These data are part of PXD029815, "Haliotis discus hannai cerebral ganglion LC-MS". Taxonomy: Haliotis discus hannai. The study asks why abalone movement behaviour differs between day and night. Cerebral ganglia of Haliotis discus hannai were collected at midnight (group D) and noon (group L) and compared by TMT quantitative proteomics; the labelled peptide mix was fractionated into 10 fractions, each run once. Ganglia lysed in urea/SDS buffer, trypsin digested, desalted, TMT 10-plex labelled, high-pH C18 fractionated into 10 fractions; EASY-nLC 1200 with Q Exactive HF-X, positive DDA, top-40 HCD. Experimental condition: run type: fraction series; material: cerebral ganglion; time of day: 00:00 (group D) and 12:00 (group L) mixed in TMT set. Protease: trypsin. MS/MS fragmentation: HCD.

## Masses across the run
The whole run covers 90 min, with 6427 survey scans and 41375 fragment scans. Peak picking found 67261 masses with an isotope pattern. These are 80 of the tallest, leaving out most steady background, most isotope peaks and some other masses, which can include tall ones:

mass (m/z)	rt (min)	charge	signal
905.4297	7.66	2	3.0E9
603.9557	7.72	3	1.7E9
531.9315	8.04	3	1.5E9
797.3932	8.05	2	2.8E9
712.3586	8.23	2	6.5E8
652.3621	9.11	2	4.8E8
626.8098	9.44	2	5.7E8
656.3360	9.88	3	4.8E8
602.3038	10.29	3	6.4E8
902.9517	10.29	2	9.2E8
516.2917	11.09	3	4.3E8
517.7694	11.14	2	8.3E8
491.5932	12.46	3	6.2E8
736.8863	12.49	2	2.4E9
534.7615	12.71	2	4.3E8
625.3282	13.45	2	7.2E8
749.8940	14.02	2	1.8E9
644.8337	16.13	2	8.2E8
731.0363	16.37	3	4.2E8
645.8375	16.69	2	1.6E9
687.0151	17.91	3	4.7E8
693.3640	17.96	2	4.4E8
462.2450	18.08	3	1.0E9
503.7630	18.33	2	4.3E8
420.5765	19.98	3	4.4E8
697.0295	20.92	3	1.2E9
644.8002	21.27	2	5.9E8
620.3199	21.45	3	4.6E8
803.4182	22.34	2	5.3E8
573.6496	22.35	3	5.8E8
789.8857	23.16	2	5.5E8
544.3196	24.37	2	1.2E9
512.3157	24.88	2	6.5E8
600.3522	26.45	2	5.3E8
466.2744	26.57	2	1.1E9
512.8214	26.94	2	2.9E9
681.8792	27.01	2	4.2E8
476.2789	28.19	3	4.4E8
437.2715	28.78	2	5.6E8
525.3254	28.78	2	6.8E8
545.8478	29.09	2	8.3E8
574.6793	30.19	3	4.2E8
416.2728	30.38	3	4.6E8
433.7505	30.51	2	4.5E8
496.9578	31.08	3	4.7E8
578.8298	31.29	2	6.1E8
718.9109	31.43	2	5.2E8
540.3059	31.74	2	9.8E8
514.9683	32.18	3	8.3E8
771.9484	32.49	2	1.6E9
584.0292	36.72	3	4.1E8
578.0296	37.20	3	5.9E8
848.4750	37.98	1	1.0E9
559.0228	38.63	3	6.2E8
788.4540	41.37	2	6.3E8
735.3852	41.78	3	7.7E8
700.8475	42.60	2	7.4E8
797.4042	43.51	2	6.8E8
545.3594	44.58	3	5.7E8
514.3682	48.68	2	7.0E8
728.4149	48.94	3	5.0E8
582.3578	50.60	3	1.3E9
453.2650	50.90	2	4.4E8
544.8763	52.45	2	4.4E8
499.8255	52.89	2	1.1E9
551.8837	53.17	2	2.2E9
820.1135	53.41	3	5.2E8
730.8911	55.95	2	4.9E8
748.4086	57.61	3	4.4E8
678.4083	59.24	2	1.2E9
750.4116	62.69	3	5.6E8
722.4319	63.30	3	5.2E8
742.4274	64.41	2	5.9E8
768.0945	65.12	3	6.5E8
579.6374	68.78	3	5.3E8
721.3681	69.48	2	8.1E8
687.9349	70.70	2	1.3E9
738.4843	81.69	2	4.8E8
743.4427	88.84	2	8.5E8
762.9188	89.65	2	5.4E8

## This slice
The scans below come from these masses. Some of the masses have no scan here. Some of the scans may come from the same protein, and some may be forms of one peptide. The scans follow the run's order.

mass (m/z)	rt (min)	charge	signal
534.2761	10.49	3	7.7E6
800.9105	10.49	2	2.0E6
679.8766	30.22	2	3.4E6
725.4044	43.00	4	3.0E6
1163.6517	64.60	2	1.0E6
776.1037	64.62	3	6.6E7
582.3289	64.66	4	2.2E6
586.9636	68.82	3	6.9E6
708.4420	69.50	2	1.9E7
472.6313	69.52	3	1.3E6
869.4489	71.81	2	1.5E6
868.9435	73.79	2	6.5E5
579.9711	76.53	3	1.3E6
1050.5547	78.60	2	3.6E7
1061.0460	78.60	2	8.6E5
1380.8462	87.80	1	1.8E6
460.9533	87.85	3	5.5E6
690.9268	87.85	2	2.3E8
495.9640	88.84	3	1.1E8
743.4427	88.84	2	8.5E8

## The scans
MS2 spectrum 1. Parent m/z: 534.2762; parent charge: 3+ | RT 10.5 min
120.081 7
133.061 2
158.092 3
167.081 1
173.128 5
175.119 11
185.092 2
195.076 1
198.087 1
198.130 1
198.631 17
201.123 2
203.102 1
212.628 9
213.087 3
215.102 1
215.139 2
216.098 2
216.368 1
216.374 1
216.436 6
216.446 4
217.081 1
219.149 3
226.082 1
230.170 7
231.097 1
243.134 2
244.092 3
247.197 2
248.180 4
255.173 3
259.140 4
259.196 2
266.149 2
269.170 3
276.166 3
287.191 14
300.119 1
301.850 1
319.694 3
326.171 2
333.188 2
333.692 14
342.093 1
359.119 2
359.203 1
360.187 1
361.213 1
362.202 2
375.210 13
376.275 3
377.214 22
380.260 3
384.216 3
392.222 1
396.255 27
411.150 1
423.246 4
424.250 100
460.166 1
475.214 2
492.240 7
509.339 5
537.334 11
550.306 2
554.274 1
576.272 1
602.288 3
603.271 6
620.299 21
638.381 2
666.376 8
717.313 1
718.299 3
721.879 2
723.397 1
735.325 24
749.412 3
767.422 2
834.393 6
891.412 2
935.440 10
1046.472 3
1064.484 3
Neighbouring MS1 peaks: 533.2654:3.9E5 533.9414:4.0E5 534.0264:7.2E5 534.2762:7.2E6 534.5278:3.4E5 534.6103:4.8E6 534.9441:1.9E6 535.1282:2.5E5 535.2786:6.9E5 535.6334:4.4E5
Top candidate: (tmt)-GHIETVDQDTTR (99%)
Fragment matches: y1-NH3 (158.092), TV-CO internal (173.128), y1 (175.119), TT-H2O internal (185.092), TV internal (201.123), TT internal (203.102), b2(2+) (212.628), ET-H2O internal (213.087), VD internal (215.102), IE-CO internal (215.139), DQ-CO internal (216.098), DT internal (217.081), whole tag (230.170), ET internal (231.097), IE internal (243.134), DQ internal (244.092), y2-NH3 (259.140), a1 (259.196), b3(2+) (269.170), y2 (276.166), b1 (287.191), b4(2+) (333.692), DQD internal (359.119), y3-H2O (359.203), y3-NH3 (360.187), b5-H2O(2+) (375.210), y3 (377.214), b5(2+) (384.216), a2 (396.255), b2 (424.250), DQDT internal (460.166), y4-NH3 (475.214), y4 (492.240), a3 (509.339), b3 (537.334), y5-H2O (602.288), y5-NH3 (603.271), y5 (620.299), a4 (638.381), b4 (666.376), y6-H2O (717.313), y6-NH3 (718.299), y6 (735.325), b5-H2O (749.412), b5 (767.422), y7 (834.393), y8 (935.440), y9-H2O (1046.472), y9 (1064.484)

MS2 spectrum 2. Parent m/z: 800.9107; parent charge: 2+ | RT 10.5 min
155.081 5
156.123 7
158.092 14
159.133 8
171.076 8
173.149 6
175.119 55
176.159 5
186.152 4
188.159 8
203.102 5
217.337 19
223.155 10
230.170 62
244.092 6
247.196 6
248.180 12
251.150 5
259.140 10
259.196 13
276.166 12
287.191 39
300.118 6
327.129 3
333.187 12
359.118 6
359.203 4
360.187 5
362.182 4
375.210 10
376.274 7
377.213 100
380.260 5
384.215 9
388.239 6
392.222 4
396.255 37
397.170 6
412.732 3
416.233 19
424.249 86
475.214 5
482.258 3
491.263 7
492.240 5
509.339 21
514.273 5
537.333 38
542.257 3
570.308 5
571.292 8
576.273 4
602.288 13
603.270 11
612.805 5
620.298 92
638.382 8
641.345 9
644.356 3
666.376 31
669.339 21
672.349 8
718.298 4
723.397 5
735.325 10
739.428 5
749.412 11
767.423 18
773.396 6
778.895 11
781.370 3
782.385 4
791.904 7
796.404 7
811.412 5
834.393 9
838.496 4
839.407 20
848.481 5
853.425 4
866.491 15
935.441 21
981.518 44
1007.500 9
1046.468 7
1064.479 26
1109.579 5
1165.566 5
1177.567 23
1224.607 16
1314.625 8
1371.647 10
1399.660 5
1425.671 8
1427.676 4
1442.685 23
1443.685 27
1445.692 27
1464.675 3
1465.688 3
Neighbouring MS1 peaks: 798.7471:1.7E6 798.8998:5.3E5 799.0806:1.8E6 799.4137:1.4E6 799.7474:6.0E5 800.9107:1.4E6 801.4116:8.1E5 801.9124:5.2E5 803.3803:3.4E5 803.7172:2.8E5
The same neutral mass as scan 1, in a different charge state and at about the same time. Recurring here: scan 1's y2, y3, y4, y5, y6, y7, y8 and y9.
Top candidate: (tmt)-GHIETVDQDTTR (99%)
Fragment matches: y1-NH3 (158.092), y1 (175.119), TT internal (203.102), HI-CO internal (223.155), whole tag (230.170), DQ internal (244.092), HI internal (251.150), y2-NH3 (259.140), a1 (259.196), y2 (276.166), b1 (287.191), DQD internal (359.118), y3-H2O (359.203), y3-NH3 (360.187), y3 (377.213), a2 (396.255), b2 (424.249), y4-NH3 (475.214), b7-H2O(2+) (482.258), b7(2+) (491.263), y4 (492.240), a3 (509.339), b3 (537.333), y5-H2O (602.288), y5-NH3 (603.270), b9(2+) (612.805), y5 (620.298), a4 (638.382), b4 (666.376), y6-NH3 (718.298), y6 (735.325), a5 (739.428), b5-H2O (749.412), b5 (767.423), parent-H2O(2+) (791.904), y7 (834.393), a6 (838.496), b6-H2O (848.481), b6 (866.491), y8 (935.441), b7 (981.518), y9-H2O (1046.468), y9 (1064.479), b8 (1109.579), y10 (1177.567), b9 (1224.607), y11 (1314.625)

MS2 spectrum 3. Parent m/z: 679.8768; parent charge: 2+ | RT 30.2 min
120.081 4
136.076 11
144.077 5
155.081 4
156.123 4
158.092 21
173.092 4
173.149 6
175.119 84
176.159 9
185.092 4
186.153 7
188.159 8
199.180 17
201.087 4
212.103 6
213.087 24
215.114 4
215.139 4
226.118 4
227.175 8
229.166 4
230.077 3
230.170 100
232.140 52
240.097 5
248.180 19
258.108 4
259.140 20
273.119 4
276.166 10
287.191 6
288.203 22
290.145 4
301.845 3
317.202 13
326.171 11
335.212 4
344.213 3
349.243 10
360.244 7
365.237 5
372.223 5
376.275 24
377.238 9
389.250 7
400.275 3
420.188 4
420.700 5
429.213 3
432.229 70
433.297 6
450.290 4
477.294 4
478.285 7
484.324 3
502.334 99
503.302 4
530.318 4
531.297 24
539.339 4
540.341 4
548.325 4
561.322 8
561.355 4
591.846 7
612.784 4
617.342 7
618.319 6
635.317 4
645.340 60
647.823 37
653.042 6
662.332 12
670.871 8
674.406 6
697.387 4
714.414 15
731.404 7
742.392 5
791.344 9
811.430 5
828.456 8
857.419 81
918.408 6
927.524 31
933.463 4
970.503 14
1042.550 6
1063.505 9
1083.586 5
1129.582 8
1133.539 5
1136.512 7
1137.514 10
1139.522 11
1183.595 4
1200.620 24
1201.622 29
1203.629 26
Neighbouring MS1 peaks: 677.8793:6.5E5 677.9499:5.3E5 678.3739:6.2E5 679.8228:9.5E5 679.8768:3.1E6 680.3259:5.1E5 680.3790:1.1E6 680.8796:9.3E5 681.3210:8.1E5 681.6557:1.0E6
Top candidate: (tmt)-SDVNPDIITR (99%)
Fragment matches: y1-NH3 (158.092), y1 (175.119), PD-CO internal (185.092), II-CO internal (199.180), NP internal (212.103), PD internal (213.087), IT internal (215.139), II internal (227.175), whole tag (230.170), y2-NH3 (259.140), y2 (276.166), b1 (317.202), PDI internal (326.171), y3-NH3 (372.223), y3 (389.250), b2 (432.229), y4-H2O (484.324), y4 (502.334), a3 (503.302), b3 (531.297), a4 (617.342), b4 (645.340), parent-H2O(2+) (670.871), y6-NH3 (697.387), y6 (714.414), b5 (742.392), y7-NH3 (811.430), y7 (828.456), b6 (857.419), y8 (927.524), b7 (970.503), y9 (1042.550), b8 (1083.586)

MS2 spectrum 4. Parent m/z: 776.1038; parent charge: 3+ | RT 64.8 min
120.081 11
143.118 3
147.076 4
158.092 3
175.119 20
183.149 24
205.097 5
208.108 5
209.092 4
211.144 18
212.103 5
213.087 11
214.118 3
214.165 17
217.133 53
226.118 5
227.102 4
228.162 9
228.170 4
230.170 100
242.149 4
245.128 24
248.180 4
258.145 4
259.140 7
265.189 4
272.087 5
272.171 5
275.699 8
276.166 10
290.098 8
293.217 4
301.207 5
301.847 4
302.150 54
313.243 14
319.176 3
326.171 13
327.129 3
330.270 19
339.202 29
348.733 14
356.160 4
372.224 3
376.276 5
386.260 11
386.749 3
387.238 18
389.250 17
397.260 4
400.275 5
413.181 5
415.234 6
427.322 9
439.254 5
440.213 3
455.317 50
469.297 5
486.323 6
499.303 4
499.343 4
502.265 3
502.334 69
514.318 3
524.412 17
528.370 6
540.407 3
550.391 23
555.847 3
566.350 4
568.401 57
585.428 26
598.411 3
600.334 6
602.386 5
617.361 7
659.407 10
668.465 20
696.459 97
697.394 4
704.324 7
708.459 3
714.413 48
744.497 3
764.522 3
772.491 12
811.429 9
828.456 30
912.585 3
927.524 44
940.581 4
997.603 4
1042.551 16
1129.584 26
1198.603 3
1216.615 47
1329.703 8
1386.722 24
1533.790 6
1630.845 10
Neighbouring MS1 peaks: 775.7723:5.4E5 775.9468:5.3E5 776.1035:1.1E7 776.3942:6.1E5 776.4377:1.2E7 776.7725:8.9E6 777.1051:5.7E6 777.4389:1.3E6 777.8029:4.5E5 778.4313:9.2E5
Relative to scan 3, this peptide measures about 967.55 Da heavier. Shared peaks include scan 3's y1, y2, y3, y4, y6, y7, y8 and y9.
Top candidate: K(tmt)PLQPFGLSSDVNPDIITR (90%); alternatively (tmt)-KPLQPFGLSSDVNPDIITR (10%)
Too few site-determining ions to place the modification firmly.
Fragment matches, assuming the first: F immonium (120.081), y1-NH3 (158.092), y1 (175.119), PL-CO internal (183.149), FG internal (205.097), PL internal (211.144), NP internal (212.103), PD internal (213.087), VN internal (214.118), PF-CO internal (217.133), QP internal (226.118), b2(2+) (228.162), whole tag (230.170), LQ internal (242.149), PF internal (245.128), GLS internal (258.145), y2-NH3 (259.140), SSD-H2O internal (272.087), b3-H2O(2+) (275.699), y2 (276.166), SSD internal (290.098), PFG internal (302.150), PDI internal (326.171), NPD internal (327.129), a1 (330.270), PLQ internal (339.202), b4(2+) (348.733), y3-NH3 (372.224), y3 (389.250), b5(2+) (397.260), PFGL internal (415.234), a2 (427.322), PDII internal (439.254), NPDI internal (440.213), b2 (455.317), b7(2+) (499.303), PFGLS internal (502.265), y4 (502.334), a3 (540.407), b3-H2O (550.391), b8(2+) (555.847), b3 (568.401), y5-NH3 (600.334), y5 (617.361), a4 (668.465), b4 (696.459), y6-NH3 (697.394), y6 (714.413), y7-NH3 (811.429), y7 (828.456), a6 (912.585), y8 (927.524), b6 (940.581), b7 (997.603), y9 (1042.551), y10 (1129.584), y11-H2O (1198.603), y11 (1216.615), y12 (1329.703), y13 (1386.722), y14 (1533.790), y15 (1630.845)

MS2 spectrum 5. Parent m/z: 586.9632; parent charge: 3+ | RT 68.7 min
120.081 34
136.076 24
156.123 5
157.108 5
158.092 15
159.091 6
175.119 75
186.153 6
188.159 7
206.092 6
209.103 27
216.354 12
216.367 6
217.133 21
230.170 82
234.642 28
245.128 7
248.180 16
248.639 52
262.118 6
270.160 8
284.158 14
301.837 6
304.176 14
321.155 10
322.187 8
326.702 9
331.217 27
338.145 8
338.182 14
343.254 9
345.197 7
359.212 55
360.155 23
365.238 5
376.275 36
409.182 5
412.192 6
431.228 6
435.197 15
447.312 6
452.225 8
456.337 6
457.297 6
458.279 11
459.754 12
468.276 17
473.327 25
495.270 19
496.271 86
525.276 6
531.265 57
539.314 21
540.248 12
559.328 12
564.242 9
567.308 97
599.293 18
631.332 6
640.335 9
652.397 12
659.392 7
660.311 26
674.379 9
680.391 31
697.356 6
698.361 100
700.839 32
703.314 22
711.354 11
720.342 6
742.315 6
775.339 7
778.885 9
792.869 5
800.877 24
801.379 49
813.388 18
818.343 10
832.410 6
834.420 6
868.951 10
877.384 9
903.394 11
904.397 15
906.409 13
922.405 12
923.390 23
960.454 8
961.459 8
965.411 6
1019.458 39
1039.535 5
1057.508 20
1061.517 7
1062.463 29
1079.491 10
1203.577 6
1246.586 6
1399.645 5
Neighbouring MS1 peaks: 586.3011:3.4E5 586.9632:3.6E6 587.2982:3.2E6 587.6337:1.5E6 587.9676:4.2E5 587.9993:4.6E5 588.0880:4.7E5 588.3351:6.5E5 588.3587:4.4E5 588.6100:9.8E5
Top candidate: unassigned

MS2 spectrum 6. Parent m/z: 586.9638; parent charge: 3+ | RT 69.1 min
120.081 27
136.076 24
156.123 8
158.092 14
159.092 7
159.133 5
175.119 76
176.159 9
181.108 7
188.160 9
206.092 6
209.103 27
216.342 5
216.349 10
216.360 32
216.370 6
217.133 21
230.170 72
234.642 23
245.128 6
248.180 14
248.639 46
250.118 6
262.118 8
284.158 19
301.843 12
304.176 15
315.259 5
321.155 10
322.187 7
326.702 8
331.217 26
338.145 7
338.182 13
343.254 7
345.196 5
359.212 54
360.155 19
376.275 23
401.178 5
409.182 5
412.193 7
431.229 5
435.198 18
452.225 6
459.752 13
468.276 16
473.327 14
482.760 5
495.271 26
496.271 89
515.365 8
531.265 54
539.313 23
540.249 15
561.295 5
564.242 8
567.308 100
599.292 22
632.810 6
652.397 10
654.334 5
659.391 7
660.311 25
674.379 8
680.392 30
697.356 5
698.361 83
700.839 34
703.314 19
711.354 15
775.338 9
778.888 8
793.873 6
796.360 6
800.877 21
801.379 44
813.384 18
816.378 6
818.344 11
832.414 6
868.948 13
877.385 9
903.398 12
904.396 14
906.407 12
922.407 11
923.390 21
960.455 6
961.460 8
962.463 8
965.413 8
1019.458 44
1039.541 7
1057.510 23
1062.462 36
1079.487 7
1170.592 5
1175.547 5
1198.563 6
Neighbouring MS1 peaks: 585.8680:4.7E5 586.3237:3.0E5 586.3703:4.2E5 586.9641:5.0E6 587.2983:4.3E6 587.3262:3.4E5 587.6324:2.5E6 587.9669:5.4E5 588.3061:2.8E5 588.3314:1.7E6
Top candidate: unknown

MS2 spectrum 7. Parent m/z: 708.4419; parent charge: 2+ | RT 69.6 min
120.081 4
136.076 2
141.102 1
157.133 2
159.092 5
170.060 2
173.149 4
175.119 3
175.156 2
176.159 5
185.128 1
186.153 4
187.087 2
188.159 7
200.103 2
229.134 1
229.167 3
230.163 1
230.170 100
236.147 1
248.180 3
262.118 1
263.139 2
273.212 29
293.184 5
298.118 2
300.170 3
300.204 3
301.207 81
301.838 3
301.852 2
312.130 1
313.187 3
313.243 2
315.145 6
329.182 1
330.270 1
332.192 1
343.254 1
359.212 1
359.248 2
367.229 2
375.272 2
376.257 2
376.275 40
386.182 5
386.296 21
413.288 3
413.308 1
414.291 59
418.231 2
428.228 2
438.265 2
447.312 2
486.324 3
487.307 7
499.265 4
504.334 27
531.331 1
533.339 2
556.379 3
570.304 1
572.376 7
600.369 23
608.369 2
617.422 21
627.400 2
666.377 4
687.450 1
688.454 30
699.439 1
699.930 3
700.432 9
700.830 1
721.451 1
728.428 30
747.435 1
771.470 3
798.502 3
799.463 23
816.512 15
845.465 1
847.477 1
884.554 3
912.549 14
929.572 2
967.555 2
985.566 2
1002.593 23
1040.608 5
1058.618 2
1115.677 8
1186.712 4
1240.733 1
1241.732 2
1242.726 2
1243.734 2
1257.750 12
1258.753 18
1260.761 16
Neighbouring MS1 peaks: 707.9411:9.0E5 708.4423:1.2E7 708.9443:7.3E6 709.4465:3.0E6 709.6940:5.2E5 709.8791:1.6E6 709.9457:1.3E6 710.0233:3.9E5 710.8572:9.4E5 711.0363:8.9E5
Top candidate: (tmt)-AIWQALQK(tmt) (99%)
Fragment matches: AL-CO internal (157.133), W immonium (159.092), AL internal (185.128), QA internal (200.103), whole tag (230.170), a1 (273.212), IW internal (300.170), b1 (301.207), QAL internal (313.187), WQ internal (315.145), y1-NH3 (359.248), y1 (376.275), WQA internal (386.182), a2 (386.296), b2 (414.291), IWQ internal (428.228), y2-H2O (486.324), y2-NH3 (487.307), IWQA internal (499.265), y2 (504.334), a3 (572.376), b3 (600.369), y3 (617.422), y4 (688.454), parent-H2O(2+) (699.439), parent-NH3(2+) (699.930), a4 (700.432), b4 (728.428), a5 (771.470), b5 (799.463), y5 (816.512), a6 (884.554), b6 (912.549), y6-NH3 (985.566), y6 (1002.593), b7 (1040.608), y7 (1115.677)

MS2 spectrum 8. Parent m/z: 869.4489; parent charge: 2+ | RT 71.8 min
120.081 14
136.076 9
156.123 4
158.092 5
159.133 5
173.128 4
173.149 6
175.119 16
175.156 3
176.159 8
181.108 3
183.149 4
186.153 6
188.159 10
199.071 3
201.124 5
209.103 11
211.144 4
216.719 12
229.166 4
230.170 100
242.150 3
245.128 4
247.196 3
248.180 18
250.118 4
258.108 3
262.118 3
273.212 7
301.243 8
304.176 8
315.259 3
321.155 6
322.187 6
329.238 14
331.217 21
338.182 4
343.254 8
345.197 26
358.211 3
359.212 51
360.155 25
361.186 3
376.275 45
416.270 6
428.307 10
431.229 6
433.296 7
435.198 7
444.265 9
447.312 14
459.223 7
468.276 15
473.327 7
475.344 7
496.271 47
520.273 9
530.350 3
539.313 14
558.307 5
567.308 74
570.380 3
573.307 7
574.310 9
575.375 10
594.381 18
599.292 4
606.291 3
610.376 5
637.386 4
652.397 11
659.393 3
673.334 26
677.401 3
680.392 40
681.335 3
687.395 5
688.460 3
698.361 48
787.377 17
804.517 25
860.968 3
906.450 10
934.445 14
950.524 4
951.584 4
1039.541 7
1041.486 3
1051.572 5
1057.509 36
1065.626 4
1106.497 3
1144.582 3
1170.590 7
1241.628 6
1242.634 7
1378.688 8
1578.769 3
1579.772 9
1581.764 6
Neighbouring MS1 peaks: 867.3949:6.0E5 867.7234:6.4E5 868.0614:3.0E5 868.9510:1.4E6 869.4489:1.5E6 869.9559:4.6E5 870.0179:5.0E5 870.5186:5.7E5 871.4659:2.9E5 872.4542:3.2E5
Top candidate: (tmt)-EHAIPFDVFNYR as its M+1 isotope (90%)
Fragment matches: F immonium (120.081), Y immonium (136.076), y1-NH3 (158.092), y1 (175.119), whole tag (230.170), y2-NH3 (321.155), HAI internal (322.187), a1 (331.217), y2 (338.182), IPF internal (358.211), b1 (359.212), PFD internal (360.155), VFN internal (361.186), y3-NH3 (435.198), PFDV internal (459.223), a2 (468.276), b2 (496.271), b7(2+) (520.273), a3 (539.313), b3 (567.308), y4 (599.292), PFDVF internal (606.291), a4 (652.397), b4 (680.392), y5-NH3 (681.335), y5 (698.361), b7 (1039.541), y8 (1057.509), y9 (1170.590), y10 (1241.628), y10+i (1242.634), y11 (1378.688)

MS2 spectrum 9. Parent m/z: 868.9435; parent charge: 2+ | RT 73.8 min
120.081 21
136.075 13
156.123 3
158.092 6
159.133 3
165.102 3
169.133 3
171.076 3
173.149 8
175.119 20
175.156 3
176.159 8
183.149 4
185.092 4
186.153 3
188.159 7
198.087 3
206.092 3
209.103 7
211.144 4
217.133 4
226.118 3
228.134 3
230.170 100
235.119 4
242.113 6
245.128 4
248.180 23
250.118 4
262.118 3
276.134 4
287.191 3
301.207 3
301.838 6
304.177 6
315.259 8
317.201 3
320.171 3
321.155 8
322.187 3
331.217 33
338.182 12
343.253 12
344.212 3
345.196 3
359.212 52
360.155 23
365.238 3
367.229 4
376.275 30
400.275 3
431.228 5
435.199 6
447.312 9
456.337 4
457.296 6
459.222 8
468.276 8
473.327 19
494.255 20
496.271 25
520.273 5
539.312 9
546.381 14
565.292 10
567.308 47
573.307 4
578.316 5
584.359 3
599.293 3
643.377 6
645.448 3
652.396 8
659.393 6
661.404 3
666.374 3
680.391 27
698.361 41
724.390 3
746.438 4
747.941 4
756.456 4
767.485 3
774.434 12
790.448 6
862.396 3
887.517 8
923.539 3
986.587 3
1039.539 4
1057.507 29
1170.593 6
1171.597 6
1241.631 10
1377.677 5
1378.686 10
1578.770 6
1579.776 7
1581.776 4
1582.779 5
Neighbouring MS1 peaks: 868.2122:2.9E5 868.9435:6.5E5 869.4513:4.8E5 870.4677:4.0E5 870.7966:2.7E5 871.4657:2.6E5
Top candidate: (tmt)-EHAIPFDVFNYR (90%)
Fragment matches: F immonium (120.081), Y immonium (136.075), y1-NH3 (158.092), y1 (175.119), IP-CO internal (183.149), HA internal (209.103), IP internal (211.144), PF-CO internal (217.133), whole tag (230.170), PF internal (245.128), FN internal (262.118), y2-H2O (320.171), y2-NH3 (321.155), HAI internal (322.187), a1 (331.217), y2 (338.182), b1 (359.212), PFD internal (360.155), y3-NH3 (435.199), PFDV internal (459.222), a2 (468.276), b2 (496.271), b7(2+) (520.273), a3 (539.312), b3 (567.308), y4 (599.293), a4 (652.396), b4 (680.391), y5 (698.361), b7 (1039.539), y8 (1057.507), y9 (1170.593), y9+i (1171.597), y10 (1241.631), y11 (1378.686)

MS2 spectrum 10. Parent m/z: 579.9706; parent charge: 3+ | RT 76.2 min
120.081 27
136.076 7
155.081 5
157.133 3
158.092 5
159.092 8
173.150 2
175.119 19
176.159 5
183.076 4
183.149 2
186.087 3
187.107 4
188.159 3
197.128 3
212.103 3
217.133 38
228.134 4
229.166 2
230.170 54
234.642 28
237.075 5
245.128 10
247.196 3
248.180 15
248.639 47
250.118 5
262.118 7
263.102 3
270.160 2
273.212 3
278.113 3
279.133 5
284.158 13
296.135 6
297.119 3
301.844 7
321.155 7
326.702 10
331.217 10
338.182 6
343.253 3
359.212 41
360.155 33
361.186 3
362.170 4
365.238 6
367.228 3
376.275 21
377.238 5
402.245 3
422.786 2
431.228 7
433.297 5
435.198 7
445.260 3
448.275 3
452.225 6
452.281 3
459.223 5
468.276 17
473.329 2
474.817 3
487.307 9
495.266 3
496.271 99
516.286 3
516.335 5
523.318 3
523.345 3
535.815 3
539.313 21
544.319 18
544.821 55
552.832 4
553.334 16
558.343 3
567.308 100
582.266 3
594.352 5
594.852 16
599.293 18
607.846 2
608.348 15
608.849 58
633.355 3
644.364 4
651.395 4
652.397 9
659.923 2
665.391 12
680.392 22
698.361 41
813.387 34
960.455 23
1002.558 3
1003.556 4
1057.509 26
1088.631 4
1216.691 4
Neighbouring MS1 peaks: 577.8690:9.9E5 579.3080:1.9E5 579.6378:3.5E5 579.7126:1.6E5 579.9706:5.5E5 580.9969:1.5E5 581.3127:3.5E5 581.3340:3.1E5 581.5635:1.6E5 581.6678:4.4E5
Top candidate: (tmt)-EHAIPFDVFNYR as its M+1 isotope (99%)
Fragment matches: F immonium (120.081), Y immonium (136.076), y1-NH3 (158.092), y1 (175.119), PF-CO internal (217.133), whole tag (230.170), PF internal (245.128), b2(2+) (248.639), NY-CO internal (250.118), FN internal (262.118), FD internal (263.102), NY internal (278.113), b3(2+) (284.158), y2-NH3 (321.155), a1 (331.217), y2 (338.182), b1 (359.212), PFD internal (360.155), VFN internal (361.186), FDV internal (362.170), y3-NH3 (435.198), y3 (452.225), PFDV internal (459.223), a2 (468.276), b2 (496.271), a3 (539.313), b3 (567.308), y4-NH3 (582.266), y4 (599.293), a4 (652.397), b4 (680.392), y5 (698.361), y6 (813.387), y7 (960.455), y8 (1057.509)

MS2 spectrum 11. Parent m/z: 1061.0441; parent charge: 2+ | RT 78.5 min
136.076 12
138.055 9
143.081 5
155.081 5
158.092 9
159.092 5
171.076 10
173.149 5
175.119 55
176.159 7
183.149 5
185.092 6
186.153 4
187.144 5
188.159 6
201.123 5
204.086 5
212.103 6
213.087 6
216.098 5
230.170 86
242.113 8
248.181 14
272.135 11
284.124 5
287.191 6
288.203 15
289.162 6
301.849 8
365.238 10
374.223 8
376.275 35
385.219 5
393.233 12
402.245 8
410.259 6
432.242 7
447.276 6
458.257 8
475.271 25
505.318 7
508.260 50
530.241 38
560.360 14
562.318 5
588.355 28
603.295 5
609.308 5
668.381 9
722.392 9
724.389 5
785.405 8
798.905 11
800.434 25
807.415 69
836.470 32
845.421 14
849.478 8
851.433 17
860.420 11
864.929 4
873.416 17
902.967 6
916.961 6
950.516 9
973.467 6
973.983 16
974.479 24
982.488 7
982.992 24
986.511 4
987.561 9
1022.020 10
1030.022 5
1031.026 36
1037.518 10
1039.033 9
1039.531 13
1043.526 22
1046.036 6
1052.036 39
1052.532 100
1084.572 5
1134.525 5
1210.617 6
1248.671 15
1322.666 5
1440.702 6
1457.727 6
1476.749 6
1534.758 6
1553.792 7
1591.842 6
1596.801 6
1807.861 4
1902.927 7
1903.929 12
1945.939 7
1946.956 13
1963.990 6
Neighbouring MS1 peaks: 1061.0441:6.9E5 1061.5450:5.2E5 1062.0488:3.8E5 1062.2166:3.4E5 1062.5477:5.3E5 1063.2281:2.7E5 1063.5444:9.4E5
Top candidate: no peptide assigned

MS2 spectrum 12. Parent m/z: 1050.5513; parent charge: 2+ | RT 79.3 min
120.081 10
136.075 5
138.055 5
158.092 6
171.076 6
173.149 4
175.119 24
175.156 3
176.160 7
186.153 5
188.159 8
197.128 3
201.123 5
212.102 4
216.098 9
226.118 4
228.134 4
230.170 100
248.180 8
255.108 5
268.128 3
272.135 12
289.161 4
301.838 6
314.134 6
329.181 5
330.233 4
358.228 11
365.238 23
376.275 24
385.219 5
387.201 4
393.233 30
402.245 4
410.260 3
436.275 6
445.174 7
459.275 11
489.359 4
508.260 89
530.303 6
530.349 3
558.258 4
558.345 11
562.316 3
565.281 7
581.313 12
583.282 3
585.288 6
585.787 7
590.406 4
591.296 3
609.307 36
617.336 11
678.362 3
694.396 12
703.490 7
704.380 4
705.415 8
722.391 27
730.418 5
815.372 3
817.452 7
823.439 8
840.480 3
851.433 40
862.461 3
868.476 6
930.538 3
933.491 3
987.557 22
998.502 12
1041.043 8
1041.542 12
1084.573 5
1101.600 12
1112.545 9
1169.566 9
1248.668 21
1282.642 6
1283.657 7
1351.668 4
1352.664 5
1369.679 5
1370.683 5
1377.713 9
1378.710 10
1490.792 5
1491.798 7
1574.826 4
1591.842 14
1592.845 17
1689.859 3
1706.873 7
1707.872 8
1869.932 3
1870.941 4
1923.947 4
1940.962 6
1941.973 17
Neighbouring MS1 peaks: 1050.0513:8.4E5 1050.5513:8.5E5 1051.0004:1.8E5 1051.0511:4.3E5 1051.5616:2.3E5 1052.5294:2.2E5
Top candidate: (tmt)-YDTLEFNGLSISQLNR as its M+1 isotope (99%)
Fragment matches: F immonium (120.081), Y immonium (136.075), y1-NH3 (158.092), y1 (175.119), LS internal (201.123), SQ internal (216.098), LN internal (228.134), whole tag (230.170), y2-NH3 (272.135), y2 (289.161), ISQ internal (329.181), a1 (365.238), y3-NH3 (385.219), b1 (393.233), y3 (402.245), b2 (508.260), y4 (530.303), a3 (581.313), b3-H2O (591.296), b3 (609.307), y5 (617.336), a4 (694.396), b4-H2O (704.380), b4 (722.391), y6 (730.418), y7 (817.452), a5 (823.439), b5 (851.433), y8 (930.538), y9 (987.557), b6 (998.502), parent-H2O(2+) (1041.043), parent-NH3(2+) (1041.542), y10-NH3 (1084.573), y10 (1101.600), b7 (1112.545), b8 (1169.566), y11 (1248.668), b9 (1282.642), b10-H2O (1351.668), b10-NH3 (1352.664), b10 (1369.679), b10+i (1370.683), y12 (1377.713), y12+i (1378.710), y13 (1490.792), y13+i (1491.798), y14-NH3 (1574.826), y14 (1591.842), y14+i (1592.845), y15 (1706.873), y15+i (1707.872)

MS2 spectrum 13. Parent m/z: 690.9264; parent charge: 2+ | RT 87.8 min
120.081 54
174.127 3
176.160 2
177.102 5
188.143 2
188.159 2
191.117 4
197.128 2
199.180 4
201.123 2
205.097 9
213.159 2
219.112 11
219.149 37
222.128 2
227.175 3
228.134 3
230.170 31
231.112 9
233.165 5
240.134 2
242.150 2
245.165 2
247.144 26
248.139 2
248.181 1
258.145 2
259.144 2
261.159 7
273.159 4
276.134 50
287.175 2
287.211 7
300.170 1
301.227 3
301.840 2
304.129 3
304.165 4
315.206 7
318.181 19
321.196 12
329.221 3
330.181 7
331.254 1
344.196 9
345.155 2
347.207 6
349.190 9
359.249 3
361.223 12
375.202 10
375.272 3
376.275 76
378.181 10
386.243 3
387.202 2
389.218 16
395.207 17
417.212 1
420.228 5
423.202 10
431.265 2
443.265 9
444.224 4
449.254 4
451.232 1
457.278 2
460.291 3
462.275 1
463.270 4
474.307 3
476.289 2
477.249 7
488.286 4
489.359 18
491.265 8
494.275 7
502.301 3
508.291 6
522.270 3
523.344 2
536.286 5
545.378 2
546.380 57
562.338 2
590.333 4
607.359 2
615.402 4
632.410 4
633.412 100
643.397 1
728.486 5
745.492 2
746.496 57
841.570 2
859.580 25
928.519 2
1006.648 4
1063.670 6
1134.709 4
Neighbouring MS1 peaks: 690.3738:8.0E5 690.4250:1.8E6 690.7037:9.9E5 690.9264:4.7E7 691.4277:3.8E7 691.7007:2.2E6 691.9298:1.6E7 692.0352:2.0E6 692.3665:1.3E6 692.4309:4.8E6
Top candidate: VFAGFLLSGIK(tmt) (99%)
Fragment matches: F immonium (120.081), GF-CO internal (177.102), FA-CO internal (191.117), LL-CO internal (199.180), LS internal (201.123), GF internal (205.097), FA internal (219.112), a2 (219.149), LL internal (227.175), whole tag (230.170), FL-CO internal (233.165), LSG-H2O internal (240.134), b2 (247.144), LSG internal (258.145), FL internal (261.159), FAG internal (276.134), b3-H2O (300.170), b3 (318.181), a4 (347.207), y1-NH3 (359.249), b4 (375.202), y1 (376.275), AGFL internal (389.218), FAGF internal (423.202), GFLL internal (431.265), y2 (489.359), a5 (494.275), b5 (522.270), y3 (546.380), y4-H2O (615.402), y4 (633.412), y5-H2O (728.486), y5 (746.496), y6-H2O (841.570), y6 (859.580), y7 (1006.648), y8 (1063.670), y9 (1134.709)

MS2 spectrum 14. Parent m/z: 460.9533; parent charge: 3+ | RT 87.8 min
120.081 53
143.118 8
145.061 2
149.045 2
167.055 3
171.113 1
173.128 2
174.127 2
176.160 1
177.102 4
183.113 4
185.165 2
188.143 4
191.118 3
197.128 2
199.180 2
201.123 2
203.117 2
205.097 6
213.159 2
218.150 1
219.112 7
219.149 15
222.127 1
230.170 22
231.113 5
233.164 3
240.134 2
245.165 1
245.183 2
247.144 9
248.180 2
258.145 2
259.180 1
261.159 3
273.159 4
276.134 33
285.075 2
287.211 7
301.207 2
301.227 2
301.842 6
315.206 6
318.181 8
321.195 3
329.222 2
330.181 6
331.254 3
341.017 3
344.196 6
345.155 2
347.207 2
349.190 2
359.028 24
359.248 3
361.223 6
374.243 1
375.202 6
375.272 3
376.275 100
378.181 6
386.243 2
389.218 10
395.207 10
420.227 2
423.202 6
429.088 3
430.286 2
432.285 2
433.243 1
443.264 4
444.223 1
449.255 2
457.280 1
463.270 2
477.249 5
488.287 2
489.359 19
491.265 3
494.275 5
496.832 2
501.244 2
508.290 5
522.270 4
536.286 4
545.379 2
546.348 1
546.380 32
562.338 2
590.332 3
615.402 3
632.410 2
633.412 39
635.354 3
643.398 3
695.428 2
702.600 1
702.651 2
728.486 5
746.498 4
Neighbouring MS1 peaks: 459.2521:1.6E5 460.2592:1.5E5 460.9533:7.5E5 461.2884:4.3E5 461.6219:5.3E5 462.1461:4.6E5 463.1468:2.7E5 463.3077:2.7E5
The same neutral mass as scan 13, in a different charge state and at about the same time. Recurring here: scan 13's b3, b4, b5, y1, y2, y3, y4 and y5.
Top candidate: VFAGFLLSGIK(tmt) (99%)
Fragment matches: F immonium (120.081), GI-CO internal (143.118), SG internal (145.061), GI internal (171.113), LS-CO internal (173.128), GF-CO internal (177.102), LS-H2O internal (183.113), FA-CO internal (191.118), LS internal (201.123), GF internal (205.097), FA internal (219.112), a2 (219.149), whole tag (230.170), FL-CO internal (233.164), LSG-H2O internal (240.134), y2(2+) (245.183), b2 (247.144), LSG internal (258.145), FL internal (261.159), FAG internal (276.134), b3 (318.181), a4 (347.207), y1-NH3 (359.248), FLL internal (374.243), b4 (375.202), y1 (376.275), AGFL internal (389.218), FAGF internal (423.202), y2 (489.359), a5 (494.275), b5 (522.270), y3 (546.380), y4-H2O (615.402), y4 (633.412), b6 (635.354), y5-H2O (728.486), y5 (746.498)

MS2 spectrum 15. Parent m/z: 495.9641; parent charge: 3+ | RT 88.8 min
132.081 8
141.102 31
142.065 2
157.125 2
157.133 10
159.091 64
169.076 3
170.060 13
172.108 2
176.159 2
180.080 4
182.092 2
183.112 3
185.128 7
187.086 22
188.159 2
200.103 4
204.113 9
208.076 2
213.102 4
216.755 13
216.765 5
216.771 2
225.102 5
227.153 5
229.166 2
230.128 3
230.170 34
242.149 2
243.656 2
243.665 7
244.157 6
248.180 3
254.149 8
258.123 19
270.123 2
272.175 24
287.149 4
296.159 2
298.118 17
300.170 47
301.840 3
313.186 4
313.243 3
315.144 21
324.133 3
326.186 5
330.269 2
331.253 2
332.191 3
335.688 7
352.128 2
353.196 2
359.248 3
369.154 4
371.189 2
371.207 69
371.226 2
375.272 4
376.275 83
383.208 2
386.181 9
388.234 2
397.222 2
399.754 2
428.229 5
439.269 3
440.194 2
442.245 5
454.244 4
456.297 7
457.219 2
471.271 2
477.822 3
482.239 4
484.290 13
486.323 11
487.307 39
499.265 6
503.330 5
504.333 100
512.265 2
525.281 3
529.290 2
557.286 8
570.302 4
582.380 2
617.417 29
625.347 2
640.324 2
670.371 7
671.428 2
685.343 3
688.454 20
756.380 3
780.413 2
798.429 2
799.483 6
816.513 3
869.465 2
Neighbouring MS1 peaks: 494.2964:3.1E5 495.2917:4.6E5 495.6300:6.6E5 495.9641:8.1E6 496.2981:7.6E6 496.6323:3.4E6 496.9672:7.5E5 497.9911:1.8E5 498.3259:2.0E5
Top candidate: LWAIWQALQK(tmt) (50%); alternatively IWAIWQALQK(tmt) (50%)
The sequence fits with Ile and with Leu.
Fragment matches, assuming the first: AI-CO internal (157.133), W immonium (159.091), QA-CO internal (172.108), AI internal (185.128), QA internal (200.103), WA-CO internal (230.128), whole tag (230.170), LQ internal (242.149), y2-NH3(2+) (244.157), WA internal (258.123), a2 (272.175), WQ-CO internal (287.149), b2 (300.170), QAL internal (313.186), WQ internal (315.144), b3-H2O (353.196), y1-NH3 (359.248), b3 (371.207), y1 (376.275), WQA internal (386.181), IWQ internal (428.229), a4 (456.297), b4 (484.290), y2-H2O (486.323), y2-NH3 (487.307), AIWQ internal (499.265), y2 (504.333), WAIW internal (557.286), y3 (617.417), b5 (670.371), y4-NH3 (671.428), y4 (688.454), b6-H2O (780.413), b6 (798.429), y5-NH3 (799.483), y5 (816.513), b7 (869.465)

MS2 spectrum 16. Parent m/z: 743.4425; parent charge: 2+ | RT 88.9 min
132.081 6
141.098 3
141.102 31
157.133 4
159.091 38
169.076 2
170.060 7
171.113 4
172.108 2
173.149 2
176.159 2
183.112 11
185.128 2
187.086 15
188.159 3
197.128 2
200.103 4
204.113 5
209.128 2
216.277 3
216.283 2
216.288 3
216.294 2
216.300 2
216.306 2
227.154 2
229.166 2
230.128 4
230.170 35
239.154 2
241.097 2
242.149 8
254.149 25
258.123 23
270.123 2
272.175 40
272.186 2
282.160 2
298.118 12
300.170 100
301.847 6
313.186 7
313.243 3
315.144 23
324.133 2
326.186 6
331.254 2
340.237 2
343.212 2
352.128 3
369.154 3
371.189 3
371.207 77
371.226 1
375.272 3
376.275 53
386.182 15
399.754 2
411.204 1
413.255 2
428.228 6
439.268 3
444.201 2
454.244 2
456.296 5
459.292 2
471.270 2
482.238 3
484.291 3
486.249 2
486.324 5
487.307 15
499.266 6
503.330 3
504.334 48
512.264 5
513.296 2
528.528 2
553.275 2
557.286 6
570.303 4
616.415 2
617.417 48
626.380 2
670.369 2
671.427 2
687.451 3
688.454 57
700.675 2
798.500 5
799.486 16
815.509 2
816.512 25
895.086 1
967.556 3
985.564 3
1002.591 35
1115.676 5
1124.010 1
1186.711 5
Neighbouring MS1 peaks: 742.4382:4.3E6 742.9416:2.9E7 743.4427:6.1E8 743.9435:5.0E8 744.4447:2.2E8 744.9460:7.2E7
Top candidate: LWAIWQALQK(tmt) (50%); alternatively IWAIWQALQK(tmt) (50%)
The sequence fits with Ile and with Leu.
Fragment matches, assuming the first: AI-CO internal (157.133), W immonium (159.091), QA-CO internal (172.108), AI internal (185.128), QA internal (200.103), WA-CO internal (230.128), whole tag (230.170), LQ internal (242.149), WA internal (258.123), a2 (272.175), b2-H2O (282.160), b2 (300.170), QAL internal (313.186), WQ internal (315.144), a3 (343.212), b3 (371.207), y1 (376.275), WQA internal (386.182), IWQ internal (428.228), a4 (456.296), b4 (484.291), y2-H2O (486.324), y2-NH3 (487.307), AIWQ internal (499.266), y2 (504.334), WAIW internal (557.286), y3 (617.417), b5 (670.369), y4-NH3 (671.427), y4 (688.454), y5-NH3 (799.486), y5 (816.512), y6-NH3 (985.564), y6 (1002.591), y7 (1115.676), y8 (1186.711)

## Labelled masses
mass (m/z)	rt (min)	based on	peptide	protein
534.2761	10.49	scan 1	(tmt)-GHIETVDQDTTR	Hemocyanin type 1 (A0A7R6RYX0)
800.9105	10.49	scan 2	(tmt)-GHIETVDQDTTR	Hemocyanin type 1 (A0A7R6RYX0)
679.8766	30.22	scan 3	(tmt)-SDVNPDIITR	Hemocyanin type 1 (A0A7R6RYX0)
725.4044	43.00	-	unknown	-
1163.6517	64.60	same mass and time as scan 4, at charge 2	K(tmt)PLQPFGLSSDVNPDIITR (site uncertain)	Hemocyanin type 1 (A0A7R6RYX0)
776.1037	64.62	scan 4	K(tmt)PLQPFGLSSDVNPDIITR (site uncertain)	Hemocyanin type 1 (A0A7R6RYX0)
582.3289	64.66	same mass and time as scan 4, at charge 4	K(tmt)PLQPFGLSSDVNPDIITR (site uncertain)	Hemocyanin type 1 (A0A7R6RYX0)
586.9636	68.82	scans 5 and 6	unknown	-
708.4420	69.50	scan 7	(tmt)-AIWQALQK(tmt)	Hemocyanin type 1 (A0A7R6RYX0)
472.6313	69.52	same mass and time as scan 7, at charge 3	(tmt)-AIWQALQK(tmt)	Hemocyanin type 1 (A0A7R6RYX0)
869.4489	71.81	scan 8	(tmt)-EHAIPFDVFNYR as its M+1 isotope	Hemocyanin type 1 (A0A7R6RYX0)
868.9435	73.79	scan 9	(tmt)-EHAIPFDVFNYR	Hemocyanin type 1 (A0A7R6RYX0)
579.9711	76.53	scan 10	(tmt)-EHAIPFDVFNYR as its M+1 isotope	Hemocyanin type 1 (A0A7R6RYX0)
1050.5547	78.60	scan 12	(tmt)-YDTLEFNGLSISQLNR as its M+1 isotope	Hemocyanin type 1 (A0A7R6RYX0)
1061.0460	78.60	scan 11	unknown	-
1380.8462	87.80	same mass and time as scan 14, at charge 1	VFAGFLLSGIK(tmt)	Hemocyanin type 1 (A0A7R6RYX0)
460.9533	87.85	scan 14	VFAGFLLSGIK(tmt)	Hemocyanin type 1 (A0A7R6RYX0)
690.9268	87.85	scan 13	VFAGFLLSGIK(tmt)	Hemocyanin type 1 (A0A7R6RYX0)
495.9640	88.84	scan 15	LWAIWQALQK(tmt) (I or L uncertain)	Hemocyanin type 1 (A0A7R6RYX0)
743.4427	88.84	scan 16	LWAIWQALQK(tmt) (I or L uncertain)	Hemocyanin type 1 (A0A7R6RYX0)

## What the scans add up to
- Scans 1, 2, 3, 4, 7, 8, 9, 10, 12, 13, 14, 15 and 16: 8 peptides of Hemocyanin type 1 (A0A7R6RYX0, Haliotis discus). These scans cover residues 979-990, 1069-1078, 1096-1126, 1133-1148 and 1159-1169 of its 3420 residues.